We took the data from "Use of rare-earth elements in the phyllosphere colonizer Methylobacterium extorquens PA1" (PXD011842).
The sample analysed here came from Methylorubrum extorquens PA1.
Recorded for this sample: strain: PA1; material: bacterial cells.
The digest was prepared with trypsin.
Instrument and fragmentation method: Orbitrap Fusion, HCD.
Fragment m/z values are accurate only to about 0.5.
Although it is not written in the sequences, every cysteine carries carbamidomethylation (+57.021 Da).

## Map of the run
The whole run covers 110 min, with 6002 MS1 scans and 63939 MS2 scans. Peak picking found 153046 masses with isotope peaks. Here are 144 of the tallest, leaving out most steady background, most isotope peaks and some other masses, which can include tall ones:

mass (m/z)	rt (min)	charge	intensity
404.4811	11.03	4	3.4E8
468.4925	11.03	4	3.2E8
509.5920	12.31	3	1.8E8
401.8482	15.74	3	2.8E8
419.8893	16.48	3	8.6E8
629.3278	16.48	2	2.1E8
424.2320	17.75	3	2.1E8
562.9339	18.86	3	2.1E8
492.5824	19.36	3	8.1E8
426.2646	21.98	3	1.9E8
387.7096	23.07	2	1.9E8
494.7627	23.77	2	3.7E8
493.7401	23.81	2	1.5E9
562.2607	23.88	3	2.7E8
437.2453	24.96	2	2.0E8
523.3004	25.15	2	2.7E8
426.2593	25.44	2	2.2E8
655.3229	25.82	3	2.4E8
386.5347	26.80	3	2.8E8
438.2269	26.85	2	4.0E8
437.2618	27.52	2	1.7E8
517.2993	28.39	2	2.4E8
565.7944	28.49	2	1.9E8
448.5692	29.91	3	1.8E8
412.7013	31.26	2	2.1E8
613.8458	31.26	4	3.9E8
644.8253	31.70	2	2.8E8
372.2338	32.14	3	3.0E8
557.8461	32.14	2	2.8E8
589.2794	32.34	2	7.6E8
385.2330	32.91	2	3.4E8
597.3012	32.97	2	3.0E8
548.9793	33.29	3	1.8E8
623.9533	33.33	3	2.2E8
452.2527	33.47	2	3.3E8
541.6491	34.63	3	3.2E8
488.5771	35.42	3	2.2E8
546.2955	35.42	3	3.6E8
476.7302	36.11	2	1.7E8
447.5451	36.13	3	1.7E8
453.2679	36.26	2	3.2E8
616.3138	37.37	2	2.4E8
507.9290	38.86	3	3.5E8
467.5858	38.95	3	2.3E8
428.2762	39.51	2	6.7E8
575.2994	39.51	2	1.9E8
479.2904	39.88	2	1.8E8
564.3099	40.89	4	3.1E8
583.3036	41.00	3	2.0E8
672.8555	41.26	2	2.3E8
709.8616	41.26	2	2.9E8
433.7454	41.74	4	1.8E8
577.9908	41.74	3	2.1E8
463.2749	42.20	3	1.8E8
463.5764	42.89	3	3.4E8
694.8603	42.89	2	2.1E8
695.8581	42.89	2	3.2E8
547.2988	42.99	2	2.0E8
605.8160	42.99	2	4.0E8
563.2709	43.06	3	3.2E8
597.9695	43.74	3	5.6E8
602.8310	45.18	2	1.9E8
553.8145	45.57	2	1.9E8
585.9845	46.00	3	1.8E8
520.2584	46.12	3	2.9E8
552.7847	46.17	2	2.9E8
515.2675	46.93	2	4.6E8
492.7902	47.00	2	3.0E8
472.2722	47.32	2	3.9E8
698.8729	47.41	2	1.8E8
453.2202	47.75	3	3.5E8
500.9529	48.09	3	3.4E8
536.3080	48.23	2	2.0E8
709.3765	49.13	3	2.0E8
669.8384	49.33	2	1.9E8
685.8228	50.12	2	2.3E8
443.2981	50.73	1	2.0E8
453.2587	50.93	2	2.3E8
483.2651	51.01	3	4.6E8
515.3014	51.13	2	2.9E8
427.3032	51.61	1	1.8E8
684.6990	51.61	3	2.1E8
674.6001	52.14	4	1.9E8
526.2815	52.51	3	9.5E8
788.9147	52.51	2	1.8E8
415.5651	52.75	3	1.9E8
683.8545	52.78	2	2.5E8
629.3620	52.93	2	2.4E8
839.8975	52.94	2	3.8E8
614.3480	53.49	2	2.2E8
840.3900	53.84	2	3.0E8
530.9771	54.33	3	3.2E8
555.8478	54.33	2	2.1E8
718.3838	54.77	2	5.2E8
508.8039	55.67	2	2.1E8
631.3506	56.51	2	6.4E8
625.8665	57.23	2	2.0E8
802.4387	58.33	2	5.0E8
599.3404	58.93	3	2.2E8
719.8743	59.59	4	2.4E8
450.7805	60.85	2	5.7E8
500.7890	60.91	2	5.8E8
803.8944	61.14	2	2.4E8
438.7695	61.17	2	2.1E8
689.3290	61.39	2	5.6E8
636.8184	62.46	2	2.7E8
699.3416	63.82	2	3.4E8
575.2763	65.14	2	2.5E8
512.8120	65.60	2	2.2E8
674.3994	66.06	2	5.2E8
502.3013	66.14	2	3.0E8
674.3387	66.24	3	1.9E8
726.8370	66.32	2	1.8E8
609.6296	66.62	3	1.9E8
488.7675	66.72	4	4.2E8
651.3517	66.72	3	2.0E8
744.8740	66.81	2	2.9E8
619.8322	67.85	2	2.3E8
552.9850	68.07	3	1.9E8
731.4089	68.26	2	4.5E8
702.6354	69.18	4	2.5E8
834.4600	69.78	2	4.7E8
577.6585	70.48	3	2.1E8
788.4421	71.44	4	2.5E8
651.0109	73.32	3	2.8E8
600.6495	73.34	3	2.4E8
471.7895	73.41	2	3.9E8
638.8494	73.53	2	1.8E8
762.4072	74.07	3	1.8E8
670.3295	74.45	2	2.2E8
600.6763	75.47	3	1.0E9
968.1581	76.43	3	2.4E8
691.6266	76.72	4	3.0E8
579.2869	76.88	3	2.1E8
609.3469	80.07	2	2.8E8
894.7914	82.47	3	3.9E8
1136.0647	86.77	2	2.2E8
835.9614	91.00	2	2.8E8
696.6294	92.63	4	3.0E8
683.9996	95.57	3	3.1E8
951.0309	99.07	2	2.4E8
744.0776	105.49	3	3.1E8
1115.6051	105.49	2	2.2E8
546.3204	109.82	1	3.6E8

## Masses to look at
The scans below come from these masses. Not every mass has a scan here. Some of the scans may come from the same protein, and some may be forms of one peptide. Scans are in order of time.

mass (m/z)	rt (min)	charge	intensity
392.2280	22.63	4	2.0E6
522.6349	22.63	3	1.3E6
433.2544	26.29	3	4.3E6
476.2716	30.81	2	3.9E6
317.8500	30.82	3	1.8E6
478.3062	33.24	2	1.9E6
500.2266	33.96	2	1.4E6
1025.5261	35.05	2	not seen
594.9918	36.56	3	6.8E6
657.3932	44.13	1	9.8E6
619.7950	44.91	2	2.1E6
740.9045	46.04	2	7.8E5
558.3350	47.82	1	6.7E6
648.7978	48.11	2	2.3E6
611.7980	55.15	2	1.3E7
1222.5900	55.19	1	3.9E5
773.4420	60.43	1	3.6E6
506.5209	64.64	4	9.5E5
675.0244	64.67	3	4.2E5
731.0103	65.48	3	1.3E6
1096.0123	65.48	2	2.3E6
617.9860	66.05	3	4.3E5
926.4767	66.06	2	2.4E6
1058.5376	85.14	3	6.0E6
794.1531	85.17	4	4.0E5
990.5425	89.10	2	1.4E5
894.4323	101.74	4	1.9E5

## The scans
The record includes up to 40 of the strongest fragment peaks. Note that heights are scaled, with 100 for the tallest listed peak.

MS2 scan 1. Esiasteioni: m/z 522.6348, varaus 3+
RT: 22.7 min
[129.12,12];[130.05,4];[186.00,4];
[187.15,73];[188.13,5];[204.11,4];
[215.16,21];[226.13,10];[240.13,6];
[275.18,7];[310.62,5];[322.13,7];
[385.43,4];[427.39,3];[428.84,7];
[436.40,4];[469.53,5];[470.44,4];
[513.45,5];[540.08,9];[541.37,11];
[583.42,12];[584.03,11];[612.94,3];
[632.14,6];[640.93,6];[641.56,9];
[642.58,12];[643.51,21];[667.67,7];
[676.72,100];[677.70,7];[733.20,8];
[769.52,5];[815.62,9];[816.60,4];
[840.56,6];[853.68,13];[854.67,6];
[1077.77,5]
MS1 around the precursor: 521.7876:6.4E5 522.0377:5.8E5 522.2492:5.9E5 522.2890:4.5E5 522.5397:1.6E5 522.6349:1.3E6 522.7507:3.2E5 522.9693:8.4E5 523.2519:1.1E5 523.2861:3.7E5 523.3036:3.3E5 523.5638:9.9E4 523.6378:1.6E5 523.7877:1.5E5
Ranked matches:
- TLADSPKPLPAAEKK, probability 0.99
Source protein: C-type cytochrome (KEC54_01455, A0AAX3WI59, Methylorubrum extorquens)
Marked peaks:
- y1-18, 129.12
- a2, 187.15
- b2, 215.16
- y2, 275.18
- y8^2+, 427.39
- y10^2+, 540.08
- y11^2+, 583.42
- y12^2+, 640.93
- y6, 643.51
- y13^2+, 676.72
- y14^2+, 733.20
- y8, 853.68
- y8 isotope, 854.67

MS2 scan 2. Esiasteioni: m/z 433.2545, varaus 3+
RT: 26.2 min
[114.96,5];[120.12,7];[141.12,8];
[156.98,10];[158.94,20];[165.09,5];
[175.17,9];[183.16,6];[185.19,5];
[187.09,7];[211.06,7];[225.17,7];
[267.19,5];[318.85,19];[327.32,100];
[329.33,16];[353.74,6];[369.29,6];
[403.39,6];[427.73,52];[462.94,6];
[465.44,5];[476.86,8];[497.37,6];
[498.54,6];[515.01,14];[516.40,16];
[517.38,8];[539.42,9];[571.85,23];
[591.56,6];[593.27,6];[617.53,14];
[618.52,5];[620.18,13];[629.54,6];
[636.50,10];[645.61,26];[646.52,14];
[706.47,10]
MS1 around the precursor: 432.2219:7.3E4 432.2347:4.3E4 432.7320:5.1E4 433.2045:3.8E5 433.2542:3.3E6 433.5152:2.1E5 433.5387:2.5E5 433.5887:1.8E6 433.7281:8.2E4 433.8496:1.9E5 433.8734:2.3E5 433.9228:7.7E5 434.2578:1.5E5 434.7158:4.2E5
Ranked matches:
- RIVFEPARPGR, probability 0.99
Source protein: GcrA cell cycle regulator (BK022_05830, A0A1S1PBN2, Methylorubrum extorquens)
Marked peaks:
- imm(F), 120.12
- y1, 175.17
- b3^2+, 185.19
- y6^2+, 327.32
- y3, 329.33
- b3, 369.29
- prec-18^3+, 427.73
- y8^2+, 465.44
- y9^2+, 515.01
- b4, 516.40
- y5-17, 539.42
- y6-17, 636.50
- b5, 645.61
- b5 isotope, 646.52

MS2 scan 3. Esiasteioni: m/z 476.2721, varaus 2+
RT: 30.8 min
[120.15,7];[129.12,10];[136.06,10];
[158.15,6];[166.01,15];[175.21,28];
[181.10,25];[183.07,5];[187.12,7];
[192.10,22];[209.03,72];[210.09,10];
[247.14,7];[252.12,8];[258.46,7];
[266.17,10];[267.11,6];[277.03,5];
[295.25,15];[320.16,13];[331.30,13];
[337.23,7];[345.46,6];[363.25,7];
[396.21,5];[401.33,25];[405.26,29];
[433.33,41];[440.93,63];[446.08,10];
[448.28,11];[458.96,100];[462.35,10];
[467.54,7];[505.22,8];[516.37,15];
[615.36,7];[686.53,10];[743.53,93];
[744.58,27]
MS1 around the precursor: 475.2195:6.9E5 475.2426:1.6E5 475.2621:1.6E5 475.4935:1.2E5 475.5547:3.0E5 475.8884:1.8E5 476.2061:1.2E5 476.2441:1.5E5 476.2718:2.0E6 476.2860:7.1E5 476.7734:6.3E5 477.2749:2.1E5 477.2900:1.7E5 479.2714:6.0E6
Ranked matches:
- AHGAVDLLR, probability 0.99
Source protein: Transcriptional regulator (BK022_06185, A0A1S1P7Y4, Methylorubrum extorquens)
Marked peaks:
- y1-17, 158.15
- y1, 175.21
- a2, 181.10
- b2, 209.03
- b3, 266.17
- b4, 337.23
- y7-18^2+, 363.25
- y3, 401.33
- y8^2+, 440.93
- prec-18^2+, 467.54
- y4, 516.37
- y5, 615.36
- y6, 686.53
- y7, 743.53
- y7 isotope, 744.58

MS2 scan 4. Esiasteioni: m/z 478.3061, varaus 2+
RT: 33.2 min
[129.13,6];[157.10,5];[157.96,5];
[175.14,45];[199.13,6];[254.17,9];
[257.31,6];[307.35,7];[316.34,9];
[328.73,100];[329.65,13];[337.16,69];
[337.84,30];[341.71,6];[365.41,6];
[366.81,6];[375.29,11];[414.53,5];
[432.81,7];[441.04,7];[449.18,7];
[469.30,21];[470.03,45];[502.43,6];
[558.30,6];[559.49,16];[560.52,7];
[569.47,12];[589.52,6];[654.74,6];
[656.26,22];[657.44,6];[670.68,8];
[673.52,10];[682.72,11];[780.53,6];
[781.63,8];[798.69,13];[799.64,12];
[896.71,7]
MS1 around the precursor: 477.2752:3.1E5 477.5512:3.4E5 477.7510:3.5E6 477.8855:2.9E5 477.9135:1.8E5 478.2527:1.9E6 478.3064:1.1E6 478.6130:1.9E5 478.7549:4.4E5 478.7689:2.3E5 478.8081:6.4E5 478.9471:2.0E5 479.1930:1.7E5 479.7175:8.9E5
Ranked matches:
- REVLAIVR, probability 0.85
Source protein: Transcriptional regulator (BK022_06185, A0A1S1P7Y4, Methylorubrum extorquens)
Marked peaks:
- a1, 129.13
- y1-18, 157.10
- y1, 175.14
- y2-17, 257.31
- prec-18^2+, 469.30
- b5, 569.47
- y6, 670.68
- b6, 682.72

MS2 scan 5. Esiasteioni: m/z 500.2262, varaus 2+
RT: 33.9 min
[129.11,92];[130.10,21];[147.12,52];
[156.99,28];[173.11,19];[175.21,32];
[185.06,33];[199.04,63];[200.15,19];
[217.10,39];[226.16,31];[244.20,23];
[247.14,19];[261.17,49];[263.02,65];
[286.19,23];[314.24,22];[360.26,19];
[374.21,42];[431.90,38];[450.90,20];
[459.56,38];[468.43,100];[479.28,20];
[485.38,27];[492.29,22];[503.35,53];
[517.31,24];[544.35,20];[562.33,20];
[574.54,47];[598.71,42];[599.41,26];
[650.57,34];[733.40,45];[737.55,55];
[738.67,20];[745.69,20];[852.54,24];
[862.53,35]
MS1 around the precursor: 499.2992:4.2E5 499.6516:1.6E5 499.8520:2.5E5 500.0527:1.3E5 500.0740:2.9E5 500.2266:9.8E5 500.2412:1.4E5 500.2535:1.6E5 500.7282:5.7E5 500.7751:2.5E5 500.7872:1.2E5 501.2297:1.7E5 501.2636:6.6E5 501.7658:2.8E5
Ranked matches:
- M(ox)DSFELNK, probability 0.99
Source protein: C-type cytochrome (KEC54_01455, A0AAX3WI59, Methylorubrum extorquens)
Marked peaks:
- y1-18, 129.11
- y1, 147.12
- y2-17, 244.20
- y2, 261.17
- b2, 263.02
- y6-18^2+, 360.26
- y3, 374.21
- b4-18, 479.28
- y4-18, 485.38
- y4, 503.35
- y5, 650.57
- y6, 737.55
- y6 isotope, 738.67
- y7, 852.54

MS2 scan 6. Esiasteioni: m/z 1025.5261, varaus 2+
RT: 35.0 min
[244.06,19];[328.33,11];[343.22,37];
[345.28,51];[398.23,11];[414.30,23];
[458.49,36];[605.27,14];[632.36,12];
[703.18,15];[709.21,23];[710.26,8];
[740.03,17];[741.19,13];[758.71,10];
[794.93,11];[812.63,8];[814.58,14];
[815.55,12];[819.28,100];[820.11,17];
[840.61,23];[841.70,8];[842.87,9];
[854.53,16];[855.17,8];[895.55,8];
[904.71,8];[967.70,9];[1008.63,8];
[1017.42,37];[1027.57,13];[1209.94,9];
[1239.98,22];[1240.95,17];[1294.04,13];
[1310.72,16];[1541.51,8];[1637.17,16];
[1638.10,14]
Ranked matches:
- NEVAPTQAPEAKPSGDIPTK, probability 0.90
Source protein: C-type cytochrome (KEC54_01455, A0AAX3WI59, Methylorubrum extorquens)
Marked peaks:
- b2, 244.06
- y3-17, 328.33
- b3, 343.22
- y3, 345.28
- b4, 414.30
- y4, 458.49
- y8, 814.58
- y16^2+, 819.28
- y17^2+, 854.53
- prec-17^2+, 1017.42
- y12, 1239.98
- y12 isotope, 1240.95
- y13, 1310.72
- y16, 1637.17
- y16 isotope, 1638.10

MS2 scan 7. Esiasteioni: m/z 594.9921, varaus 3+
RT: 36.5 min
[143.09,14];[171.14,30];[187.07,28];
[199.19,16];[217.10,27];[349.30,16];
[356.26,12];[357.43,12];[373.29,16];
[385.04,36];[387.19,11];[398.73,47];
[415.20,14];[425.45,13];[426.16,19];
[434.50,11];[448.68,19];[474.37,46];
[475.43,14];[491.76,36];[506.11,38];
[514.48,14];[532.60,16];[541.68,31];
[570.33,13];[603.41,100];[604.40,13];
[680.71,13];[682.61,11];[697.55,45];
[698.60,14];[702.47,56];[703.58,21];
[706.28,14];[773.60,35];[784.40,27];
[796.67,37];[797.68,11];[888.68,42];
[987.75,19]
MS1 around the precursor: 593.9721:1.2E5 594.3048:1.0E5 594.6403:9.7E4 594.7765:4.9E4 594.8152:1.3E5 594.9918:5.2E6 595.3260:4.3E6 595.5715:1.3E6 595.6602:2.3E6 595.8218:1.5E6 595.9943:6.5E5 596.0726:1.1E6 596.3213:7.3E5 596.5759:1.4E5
Ranked matches:
- KKDPEVVVDAVETRPT, probability 0.99
Source protein: Transcriptional regulator (BK022_06185, A0A1S1P7Y4, Methylorubrum extorquens)
Marked peaks:
- b3^2+ or y3^2+, 187.07
- y2-18, 199.19
- y2, 217.10
- b6^2+, 349.30
- y3-17, 356.26
- y3, 373.29
- b7^2+, 398.73
- b8^2+, 448.68
- y4, 474.37
- y4 isotope, 475.43
- b9^2+, 506.11
- b10-18^2+, 532.60
- b10^2+, 541.68
- y5, 603.41
- y5 isotope, 604.40
- b6, 697.55
- b6 isotope, 698.60
- y6, 702.47
- y6 isotope, 703.58
- b13^2+, 706.28
- y7, 773.60
- b14^2+, 784.40
- b7, 796.67
- b7 isotope, 797.68
- y8, 888.68
- y9, 987.75

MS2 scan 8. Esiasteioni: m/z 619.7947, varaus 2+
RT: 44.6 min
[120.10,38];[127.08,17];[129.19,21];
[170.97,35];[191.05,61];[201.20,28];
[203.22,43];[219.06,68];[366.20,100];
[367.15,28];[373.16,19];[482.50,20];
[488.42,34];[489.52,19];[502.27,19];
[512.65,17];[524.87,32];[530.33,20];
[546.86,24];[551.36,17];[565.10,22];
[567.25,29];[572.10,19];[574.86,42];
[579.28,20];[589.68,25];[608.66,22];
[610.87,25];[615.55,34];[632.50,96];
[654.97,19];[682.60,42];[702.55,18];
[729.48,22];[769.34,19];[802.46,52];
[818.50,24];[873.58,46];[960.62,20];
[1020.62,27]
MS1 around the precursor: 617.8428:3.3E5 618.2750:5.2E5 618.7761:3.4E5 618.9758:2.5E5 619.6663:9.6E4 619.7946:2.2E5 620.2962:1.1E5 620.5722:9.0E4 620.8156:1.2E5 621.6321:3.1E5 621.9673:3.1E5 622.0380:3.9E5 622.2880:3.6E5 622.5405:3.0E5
Ranked matches:
- M(ox)AFAGIGSPTDR, probability 0.99
Source protein: C-type cytochrome (KEC54_01455, A0AAX3WI59, Methylorubrum extorquens)
Marked peaks:
- a2, 191.05
- b2-18, 201.20
- b2, 219.06
- b3, 366.20
- b3 isotope, 367.15
- y3-18 or y7^2+, 373.16
- y4, 488.42
- prec-18^2+, 610.87
- y6, 632.50
- y8, 802.46
- y9, 873.58
- y10, 1020.62

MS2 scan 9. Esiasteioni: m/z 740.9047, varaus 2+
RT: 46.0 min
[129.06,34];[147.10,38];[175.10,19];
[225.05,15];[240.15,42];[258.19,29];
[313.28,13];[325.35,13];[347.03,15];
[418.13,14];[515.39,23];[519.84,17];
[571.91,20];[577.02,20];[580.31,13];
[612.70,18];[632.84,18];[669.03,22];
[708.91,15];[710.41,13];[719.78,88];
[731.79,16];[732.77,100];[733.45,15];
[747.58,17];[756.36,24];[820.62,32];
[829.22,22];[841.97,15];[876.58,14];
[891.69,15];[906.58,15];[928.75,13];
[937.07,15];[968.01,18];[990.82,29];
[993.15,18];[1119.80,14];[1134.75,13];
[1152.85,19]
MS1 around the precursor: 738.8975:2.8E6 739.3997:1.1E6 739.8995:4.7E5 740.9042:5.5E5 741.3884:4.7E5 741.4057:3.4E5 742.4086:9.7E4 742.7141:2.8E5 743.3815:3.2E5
Ranked matches:
- (carb)-TLADSPKPLPAAEK, probability 0.75
Source protein: C-type cytochrome (KEC54_01455, A0AAX3WI59, Methylorubrum extorquens), if the peptide is right
Marked peaks:
- y1-18, 129.06
- y1, 147.10
- b2-18, 240.15
- b2, 258.19
- y3, 347.03
- y4, 418.13
- y5, 515.39
- y11^2+, 577.02
- y12^2+, 612.70
- y13^2+, 669.03
- prec-18^2+, 731.79
- prec-17^2+, 732.77
- b7, 756.36
- b11, 1134.75
- y11, 1152.85

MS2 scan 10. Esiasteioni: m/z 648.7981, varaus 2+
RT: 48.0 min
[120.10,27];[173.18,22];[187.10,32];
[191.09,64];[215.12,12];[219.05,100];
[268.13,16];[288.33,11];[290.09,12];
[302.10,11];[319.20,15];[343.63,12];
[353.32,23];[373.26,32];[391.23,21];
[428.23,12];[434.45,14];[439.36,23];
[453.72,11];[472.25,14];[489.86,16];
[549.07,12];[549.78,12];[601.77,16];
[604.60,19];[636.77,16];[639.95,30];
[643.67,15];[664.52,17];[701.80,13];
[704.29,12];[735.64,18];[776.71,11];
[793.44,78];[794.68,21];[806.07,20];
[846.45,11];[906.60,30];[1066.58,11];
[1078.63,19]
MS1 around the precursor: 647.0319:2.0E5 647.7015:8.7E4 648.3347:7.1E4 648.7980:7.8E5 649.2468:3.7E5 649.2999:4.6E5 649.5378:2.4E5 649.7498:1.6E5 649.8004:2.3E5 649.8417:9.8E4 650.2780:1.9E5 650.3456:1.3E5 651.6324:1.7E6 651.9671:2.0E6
Ranked matches:
- AFATIEDDQMR, probability 0.99
Source protein: Transcriptional regulator (BK022_06185, A0A1S1P7Y4, Methylorubrum extorquens)
Marked peaks:
- imm(F), 120.10
- a2, 191.09
- b2, 219.05
- y2-18, 288.33
- b3, 290.09
- b4-18, 373.26
- b4, 391.23
- y3, 434.45
- y7^2+, 453.72
- prec-18^2+, 639.95
- y5, 664.52
- y6, 793.44
- y7, 906.60
- y9, 1078.63

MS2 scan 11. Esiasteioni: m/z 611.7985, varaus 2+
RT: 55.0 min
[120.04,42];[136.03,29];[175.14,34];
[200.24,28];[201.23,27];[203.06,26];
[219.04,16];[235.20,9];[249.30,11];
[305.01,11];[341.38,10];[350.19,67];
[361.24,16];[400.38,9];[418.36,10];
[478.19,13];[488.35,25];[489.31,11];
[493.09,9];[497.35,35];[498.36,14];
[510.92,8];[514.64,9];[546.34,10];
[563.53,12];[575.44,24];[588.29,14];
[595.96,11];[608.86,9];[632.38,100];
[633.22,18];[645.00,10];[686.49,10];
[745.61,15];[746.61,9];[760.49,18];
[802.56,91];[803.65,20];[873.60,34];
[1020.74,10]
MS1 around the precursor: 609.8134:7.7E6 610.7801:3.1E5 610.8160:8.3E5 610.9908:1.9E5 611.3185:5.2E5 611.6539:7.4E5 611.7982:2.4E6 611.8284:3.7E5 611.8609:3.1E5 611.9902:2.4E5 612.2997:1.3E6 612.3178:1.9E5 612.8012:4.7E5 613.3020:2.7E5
Compared with scan 8, this peptide measures about 15.99 Da lighter. Shared peaks include that scan's y4, y6, y8, y9 and y10. Shifted by that mass: scan 8's b2 to 203.06, b3 to 350.19.
Ranked matches:
- MAFAGIGSPTDR, probability 0.99
Source protein: C-type cytochrome (KEC54_01455, A0AAX3WI59, Methylorubrum extorquens)
Marked peaks:
- imm(F), 120.04
- y1 or a2, 175.14
- b2, 203.06
- b3, 350.19
- b5, 478.19
- y4, 488.35
- y4 isotope, 489.31
- y10^2+, 510.92
- y11^2+, 546.34
- y5, 575.44
- y6, 632.38
- y6 isotope, 633.22
- y7, 745.61
- y7 isotope, 746.61
- y8, 802.56
- y8 isotope, 803.65
- y9, 873.60
- y10, 1020.74

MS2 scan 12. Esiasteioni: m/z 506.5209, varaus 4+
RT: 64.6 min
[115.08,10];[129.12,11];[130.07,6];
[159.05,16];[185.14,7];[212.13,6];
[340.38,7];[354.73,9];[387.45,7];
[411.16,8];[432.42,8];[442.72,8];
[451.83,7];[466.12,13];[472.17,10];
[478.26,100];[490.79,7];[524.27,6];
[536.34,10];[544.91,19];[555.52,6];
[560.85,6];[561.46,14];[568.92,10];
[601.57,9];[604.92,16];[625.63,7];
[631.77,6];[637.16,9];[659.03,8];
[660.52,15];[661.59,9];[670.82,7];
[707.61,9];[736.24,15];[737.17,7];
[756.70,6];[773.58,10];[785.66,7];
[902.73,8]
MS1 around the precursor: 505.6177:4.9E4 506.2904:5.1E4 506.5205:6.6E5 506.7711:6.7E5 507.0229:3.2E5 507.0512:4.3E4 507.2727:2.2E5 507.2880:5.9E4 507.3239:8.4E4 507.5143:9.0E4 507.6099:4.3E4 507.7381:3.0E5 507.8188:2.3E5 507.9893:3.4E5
Ranked matches:
- GGPNKVGPDLWEIVEREK, probability 0.99
Source protein: C-type cytochrome (KEC54_01455, A0AAX3WI59, Methylorubrum extorquens)
Marked peaks:
- b2, 115.08
- b3, 212.13
- y6^2+, 387.45
- y3, 432.42
- y7^2+, 451.83
- y11^3+, 472.17
- b6-17, 536.34
- y8^2+, 544.91
- y4, 561.46
- y9^2+, 601.57
- y15^3+, 604.92
- y16^3+, 637.16
- y10^2+, 659.03
- y5, 660.52
- b8 or y11^2+, 707.61
- y12^2+, 736.24
- y6, 773.58
- y13^2+, 785.66
- y7, 902.73

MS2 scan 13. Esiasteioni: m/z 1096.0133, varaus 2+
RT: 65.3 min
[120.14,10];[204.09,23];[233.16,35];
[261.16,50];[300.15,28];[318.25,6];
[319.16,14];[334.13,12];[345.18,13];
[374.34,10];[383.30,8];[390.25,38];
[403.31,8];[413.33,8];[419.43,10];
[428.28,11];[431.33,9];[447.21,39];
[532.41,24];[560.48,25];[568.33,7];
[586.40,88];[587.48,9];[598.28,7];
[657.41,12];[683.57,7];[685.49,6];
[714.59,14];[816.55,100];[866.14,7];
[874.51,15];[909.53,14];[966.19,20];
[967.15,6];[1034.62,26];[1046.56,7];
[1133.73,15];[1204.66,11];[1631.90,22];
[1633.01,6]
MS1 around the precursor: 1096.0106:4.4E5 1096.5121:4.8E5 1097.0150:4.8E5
Ranked matches:
- FIIGEPSDQAVCCGAPVADGK, probability 0.99
Source protein: GcrA cell cycle regulator (BK022_05830, A0A1S1PBN2, Methylorubrum extorquens)
Marked peaks:
- y2, 204.09
- a2, 233.16
- b2, 261.16
- y3, 319.16
- b3, 374.34
- y4, 390.25
- a4, 403.31
- b4-18, 413.33
- b4, 431.33
- a5, 532.41
- b5, 560.48
- y6-18, 568.33
- y6, 586.40
- y6 isotope, 587.48
- y7 or b6, 657.41
- y8, 714.59
- y16^2+, 816.55
- y9, 874.51
- y18^2+, 909.53
- y19^2+, 966.19
- y10, 1034.62
- y11, 1133.73
- y12, 1204.66
- y16, 1631.90
- y16 isotope, 1633.01

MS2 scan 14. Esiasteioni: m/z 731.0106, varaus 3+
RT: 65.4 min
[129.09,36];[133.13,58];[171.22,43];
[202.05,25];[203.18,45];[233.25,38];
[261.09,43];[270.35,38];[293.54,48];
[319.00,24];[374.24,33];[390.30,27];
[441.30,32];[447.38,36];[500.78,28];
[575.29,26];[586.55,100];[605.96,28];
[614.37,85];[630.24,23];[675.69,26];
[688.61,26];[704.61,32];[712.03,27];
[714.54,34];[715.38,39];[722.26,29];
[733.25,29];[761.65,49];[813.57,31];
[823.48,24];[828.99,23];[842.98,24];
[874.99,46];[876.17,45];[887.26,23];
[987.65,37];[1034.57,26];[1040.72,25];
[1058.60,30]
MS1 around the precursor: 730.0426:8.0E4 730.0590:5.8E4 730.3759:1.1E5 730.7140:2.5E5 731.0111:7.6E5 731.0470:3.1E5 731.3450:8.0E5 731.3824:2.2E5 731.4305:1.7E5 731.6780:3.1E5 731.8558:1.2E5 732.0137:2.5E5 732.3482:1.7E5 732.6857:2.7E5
Same neutral mass as scan 13, at another charge and at about the same time. Shared peaks include scan 13's b2, b3, y3, y4, y6, y8 and y10.
Ranked matches:
- FIIGEPSDQAVCCGAPVADGK, probability 0.90
Source protein: GcrA cell cycle regulator (BK022_05830, A0A1S1PBN2, Methylorubrum extorquens)
Marked peaks:
- a2, 233.25
- b2, 261.09
- y3, 319.00
- b3, 374.24
- y4, 390.30
- y6, 586.55
- y8, 714.54
- b16-18^2+, 842.98
- b9, 987.65
- y10, 1034.57
- b10-18, 1040.72
- b10, 1058.60

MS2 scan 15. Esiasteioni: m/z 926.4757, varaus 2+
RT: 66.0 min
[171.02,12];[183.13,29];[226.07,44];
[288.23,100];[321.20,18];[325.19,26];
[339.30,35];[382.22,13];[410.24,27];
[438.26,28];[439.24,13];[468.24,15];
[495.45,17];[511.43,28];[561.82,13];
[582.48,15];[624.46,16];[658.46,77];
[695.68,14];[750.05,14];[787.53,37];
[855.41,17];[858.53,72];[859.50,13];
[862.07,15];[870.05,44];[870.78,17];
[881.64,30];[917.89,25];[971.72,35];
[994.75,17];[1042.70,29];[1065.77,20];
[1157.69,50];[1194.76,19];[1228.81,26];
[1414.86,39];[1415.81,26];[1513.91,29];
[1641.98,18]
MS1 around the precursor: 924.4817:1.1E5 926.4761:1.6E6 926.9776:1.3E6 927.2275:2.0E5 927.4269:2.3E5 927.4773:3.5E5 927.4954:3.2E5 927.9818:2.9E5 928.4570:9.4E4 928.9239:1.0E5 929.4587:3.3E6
Ranked matches:
- LPQVGEADAIAEPSADLR, probability 0.99
Source protein: GcrA cell cycle regulator (BK022_05830, A0A1S1PBN2, Methylorubrum extorquens)
Marked peaks:
- y2, 288.23
- b3-18, 321.20
- b3, 339.30
- b4, 438.26
- b5, 495.45
- b6, 624.46
- y6, 658.46
- b7, 695.68
- y7, 787.53
- y8, 858.53
- y8 isotope, 859.50
- y17^2+, 870.05
- b9, 881.64
- prec-18^2+, 917.89
- y9, 971.72
- b10, 994.75
- y10, 1042.70
- b11, 1065.77
- y11, 1157.69
- b12, 1194.76
- y12, 1228.81
- y14, 1414.86
- y14 isotope, 1415.81
- y15, 1513.91
- y16, 1641.98

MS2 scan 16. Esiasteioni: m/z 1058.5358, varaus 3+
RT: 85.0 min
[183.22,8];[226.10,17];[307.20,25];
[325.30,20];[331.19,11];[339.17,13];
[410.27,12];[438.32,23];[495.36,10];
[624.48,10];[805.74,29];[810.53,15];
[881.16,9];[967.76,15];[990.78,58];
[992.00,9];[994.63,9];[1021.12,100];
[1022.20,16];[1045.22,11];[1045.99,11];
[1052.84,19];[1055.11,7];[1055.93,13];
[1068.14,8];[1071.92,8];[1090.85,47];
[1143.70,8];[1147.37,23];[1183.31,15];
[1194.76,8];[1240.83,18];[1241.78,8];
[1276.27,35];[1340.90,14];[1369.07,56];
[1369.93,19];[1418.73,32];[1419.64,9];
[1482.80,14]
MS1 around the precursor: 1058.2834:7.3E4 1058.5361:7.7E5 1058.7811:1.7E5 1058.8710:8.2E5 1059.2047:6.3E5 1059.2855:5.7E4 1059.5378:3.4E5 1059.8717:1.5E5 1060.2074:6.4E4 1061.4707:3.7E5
Relative to scan 15, this peptide measures about 1321.65 Da heavier. Shared peaks include that scan's b3, b4, b5, b6, b10 and b12.
Ranked matches:
- LPQVGEADAIAEPSADLRVPFAQSGTFVCK, probability 0.90
Source protein: GcrA cell cycle regulator (BK022_05830, A0A1S1PBN2, Methylorubrum extorquens)
Marked peaks:
- a2, 183.22
- y2, 307.20
- b3, 339.17
- a4, 410.27
- b4, 438.32
- b5, 495.36
- b6, 624.48
- y14^2+, 805.74
- b8, 810.53
- y18^2+, 990.78
- b10, 994.63
- y29^3+, 1021.12
- y19-18^2+, 1045.99
- prec-18^3+, 1052.84
- y19^2+, 1055.11
- y20^2+, 1090.85
- y21^2+, 1147.37
- b12, 1194.76
- y26^2+, 1369.07

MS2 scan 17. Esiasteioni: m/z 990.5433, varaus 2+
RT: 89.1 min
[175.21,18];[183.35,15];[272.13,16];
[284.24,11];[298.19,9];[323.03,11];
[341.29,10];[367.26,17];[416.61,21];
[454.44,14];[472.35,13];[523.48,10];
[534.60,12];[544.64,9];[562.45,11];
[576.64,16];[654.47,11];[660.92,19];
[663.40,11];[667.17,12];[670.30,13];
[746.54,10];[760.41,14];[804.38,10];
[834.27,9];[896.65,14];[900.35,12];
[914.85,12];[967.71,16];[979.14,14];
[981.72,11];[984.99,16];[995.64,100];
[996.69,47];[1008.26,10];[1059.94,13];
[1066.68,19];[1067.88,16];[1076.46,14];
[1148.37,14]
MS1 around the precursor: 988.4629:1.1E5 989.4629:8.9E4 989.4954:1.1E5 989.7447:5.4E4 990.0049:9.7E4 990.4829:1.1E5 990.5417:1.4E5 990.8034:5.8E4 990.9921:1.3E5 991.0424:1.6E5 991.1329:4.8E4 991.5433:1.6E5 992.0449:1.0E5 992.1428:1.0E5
Ranked matches:
- LSLSALTDLAPGPEAQGIAR, probability 0.90
Source protein: histidine kinase (BK022_12235, A0A1S1P5Q3, Methylorubrum extorquens)
Marked peaks:
- y1, 175.21
- y3-18, 341.29
- b5-18, 454.44
- b5, 472.35
- y17^2+, 834.27
- b9-18, 896.65
- b10-18, 967.71
- prec-18^2+, 981.72
- y10, 995.64
- y10 isotope, 996.69
- y11, 1066.68
- y11 isotope, 1067.88

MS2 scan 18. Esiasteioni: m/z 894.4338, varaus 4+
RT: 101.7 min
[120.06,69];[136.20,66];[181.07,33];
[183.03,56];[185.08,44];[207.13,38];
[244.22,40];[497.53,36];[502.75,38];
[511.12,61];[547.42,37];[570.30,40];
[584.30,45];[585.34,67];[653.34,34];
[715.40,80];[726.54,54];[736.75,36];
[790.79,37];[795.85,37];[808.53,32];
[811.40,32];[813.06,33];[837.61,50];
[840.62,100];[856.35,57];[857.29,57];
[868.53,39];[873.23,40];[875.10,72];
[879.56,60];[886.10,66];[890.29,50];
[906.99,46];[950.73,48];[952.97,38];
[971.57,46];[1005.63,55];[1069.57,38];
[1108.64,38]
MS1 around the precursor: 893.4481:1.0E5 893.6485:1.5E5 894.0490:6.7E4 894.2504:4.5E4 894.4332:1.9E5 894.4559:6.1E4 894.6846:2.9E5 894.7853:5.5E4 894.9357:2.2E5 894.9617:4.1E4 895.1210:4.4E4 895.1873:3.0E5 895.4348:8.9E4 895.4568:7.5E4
Ranked matches: unidentified

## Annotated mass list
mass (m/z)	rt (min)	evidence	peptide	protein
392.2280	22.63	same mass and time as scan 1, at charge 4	TLADSPKPLPAAEKK	C-type cytochrome (A0AAX3WI59)
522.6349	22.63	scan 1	TLADSPKPLPAAEKK	C-type cytochrome (A0AAX3WI59)
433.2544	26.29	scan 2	RIVFEPARPGR	GcrA cell cycle regulator (A0A1S1PBN2)
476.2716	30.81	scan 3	AHGAVDLLR	Transcriptional regulator (A0A1S1P7Y4)
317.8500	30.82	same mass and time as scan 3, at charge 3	AHGAVDLLR	Transcriptional regulator (A0A1S1P7Y4)
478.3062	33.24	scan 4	REVLAIVR	Transcriptional regulator (A0A1S1P7Y4)
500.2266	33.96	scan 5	M(ox)DSFELNK	C-type cytochrome (A0AAX3WI59)
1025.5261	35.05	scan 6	NEVAPTQAPEAKPSGDIPTK	C-type cytochrome (A0AAX3WI59)
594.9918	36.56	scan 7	KKDPEVVVDAVETRPT	Transcriptional regulator (A0A1S1P7Y4)
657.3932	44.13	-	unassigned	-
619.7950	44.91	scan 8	M(ox)AFAGIGSPTDR	C-type cytochrome (A0AAX3WI59)
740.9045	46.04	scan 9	(carb)-TLADSPKPLPAAEK (uncertain)	C-type cytochrome (A0AAX3WI59), if the peptide is right
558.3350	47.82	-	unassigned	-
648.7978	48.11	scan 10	AFATIEDDQMR	Transcriptional regulator (A0A1S1P7Y4)
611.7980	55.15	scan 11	MAFAGIGSPTDR	C-type cytochrome (A0AAX3WI59)
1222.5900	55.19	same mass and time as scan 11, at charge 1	MAFAGIGSPTDR	C-type cytochrome (A0AAX3WI59)
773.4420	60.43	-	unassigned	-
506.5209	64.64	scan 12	GGPNKVGPDLWEIVEREK	C-type cytochrome (A0AAX3WI59)
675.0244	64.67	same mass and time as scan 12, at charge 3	GGPNKVGPDLWEIVEREK	C-type cytochrome (A0AAX3WI59)
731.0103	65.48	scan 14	FIIGEPSDQAVCCGAPVADGK	GcrA cell cycle regulator (A0A1S1PBN2)
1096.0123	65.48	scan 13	FIIGEPSDQAVCCGAPVADGK	GcrA cell cycle regulator (A0A1S1PBN2)
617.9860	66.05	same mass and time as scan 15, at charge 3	LPQVGEADAIAEPSADLR	GcrA cell cycle regulator (A0A1S1PBN2)
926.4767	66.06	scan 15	LPQVGEADAIAEPSADLR	GcrA cell cycle regulator (A0A1S1PBN2)
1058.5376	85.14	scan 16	LPQVGEADAIAEPSADLRVPFAQSGTFVCK	GcrA cell cycle regulator (A0A1S1PBN2)
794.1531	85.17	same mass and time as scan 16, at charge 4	LPQVGEADAIAEPSADLRVPFAQSGTFVCK	GcrA cell cycle regulator (A0A1S1PBN2)
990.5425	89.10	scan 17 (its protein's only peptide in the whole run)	LSLSALTDLAPGPEAQGIAR	histidine kinase (A0A1S1P5Q3) (rests on one peptide)
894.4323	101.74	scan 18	unassigned	-

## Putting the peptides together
- Scans 1, 5, 6, 8, 11 and 12: 5 peptides of C-type cytochrome (KEC54_01455, A0AAX3WI59, Methylorubrum extorquens). These scans cover residues 1-8, 91-108, 148-159, 168-182 and 262-281 of its 305 residues. Scan 9 may belong here too.
- Scans 2, 13, 14, 15 and 16: 4 peptides of GcrA cell cycle regulator (BK022_05830, A0A1S1PBN2, Methylorubrum extorquens). These scans cover residues 7-57 and 65-75 of its 77 residues.
- Scans 3, 4, 7 and 10: 4 peptides of Transcriptional regulator (BK022_06185, A0A1S1P7Y4, Methylorubrum extorquens). These scans cover residues 92-119 and 127-142 of its 142 residues.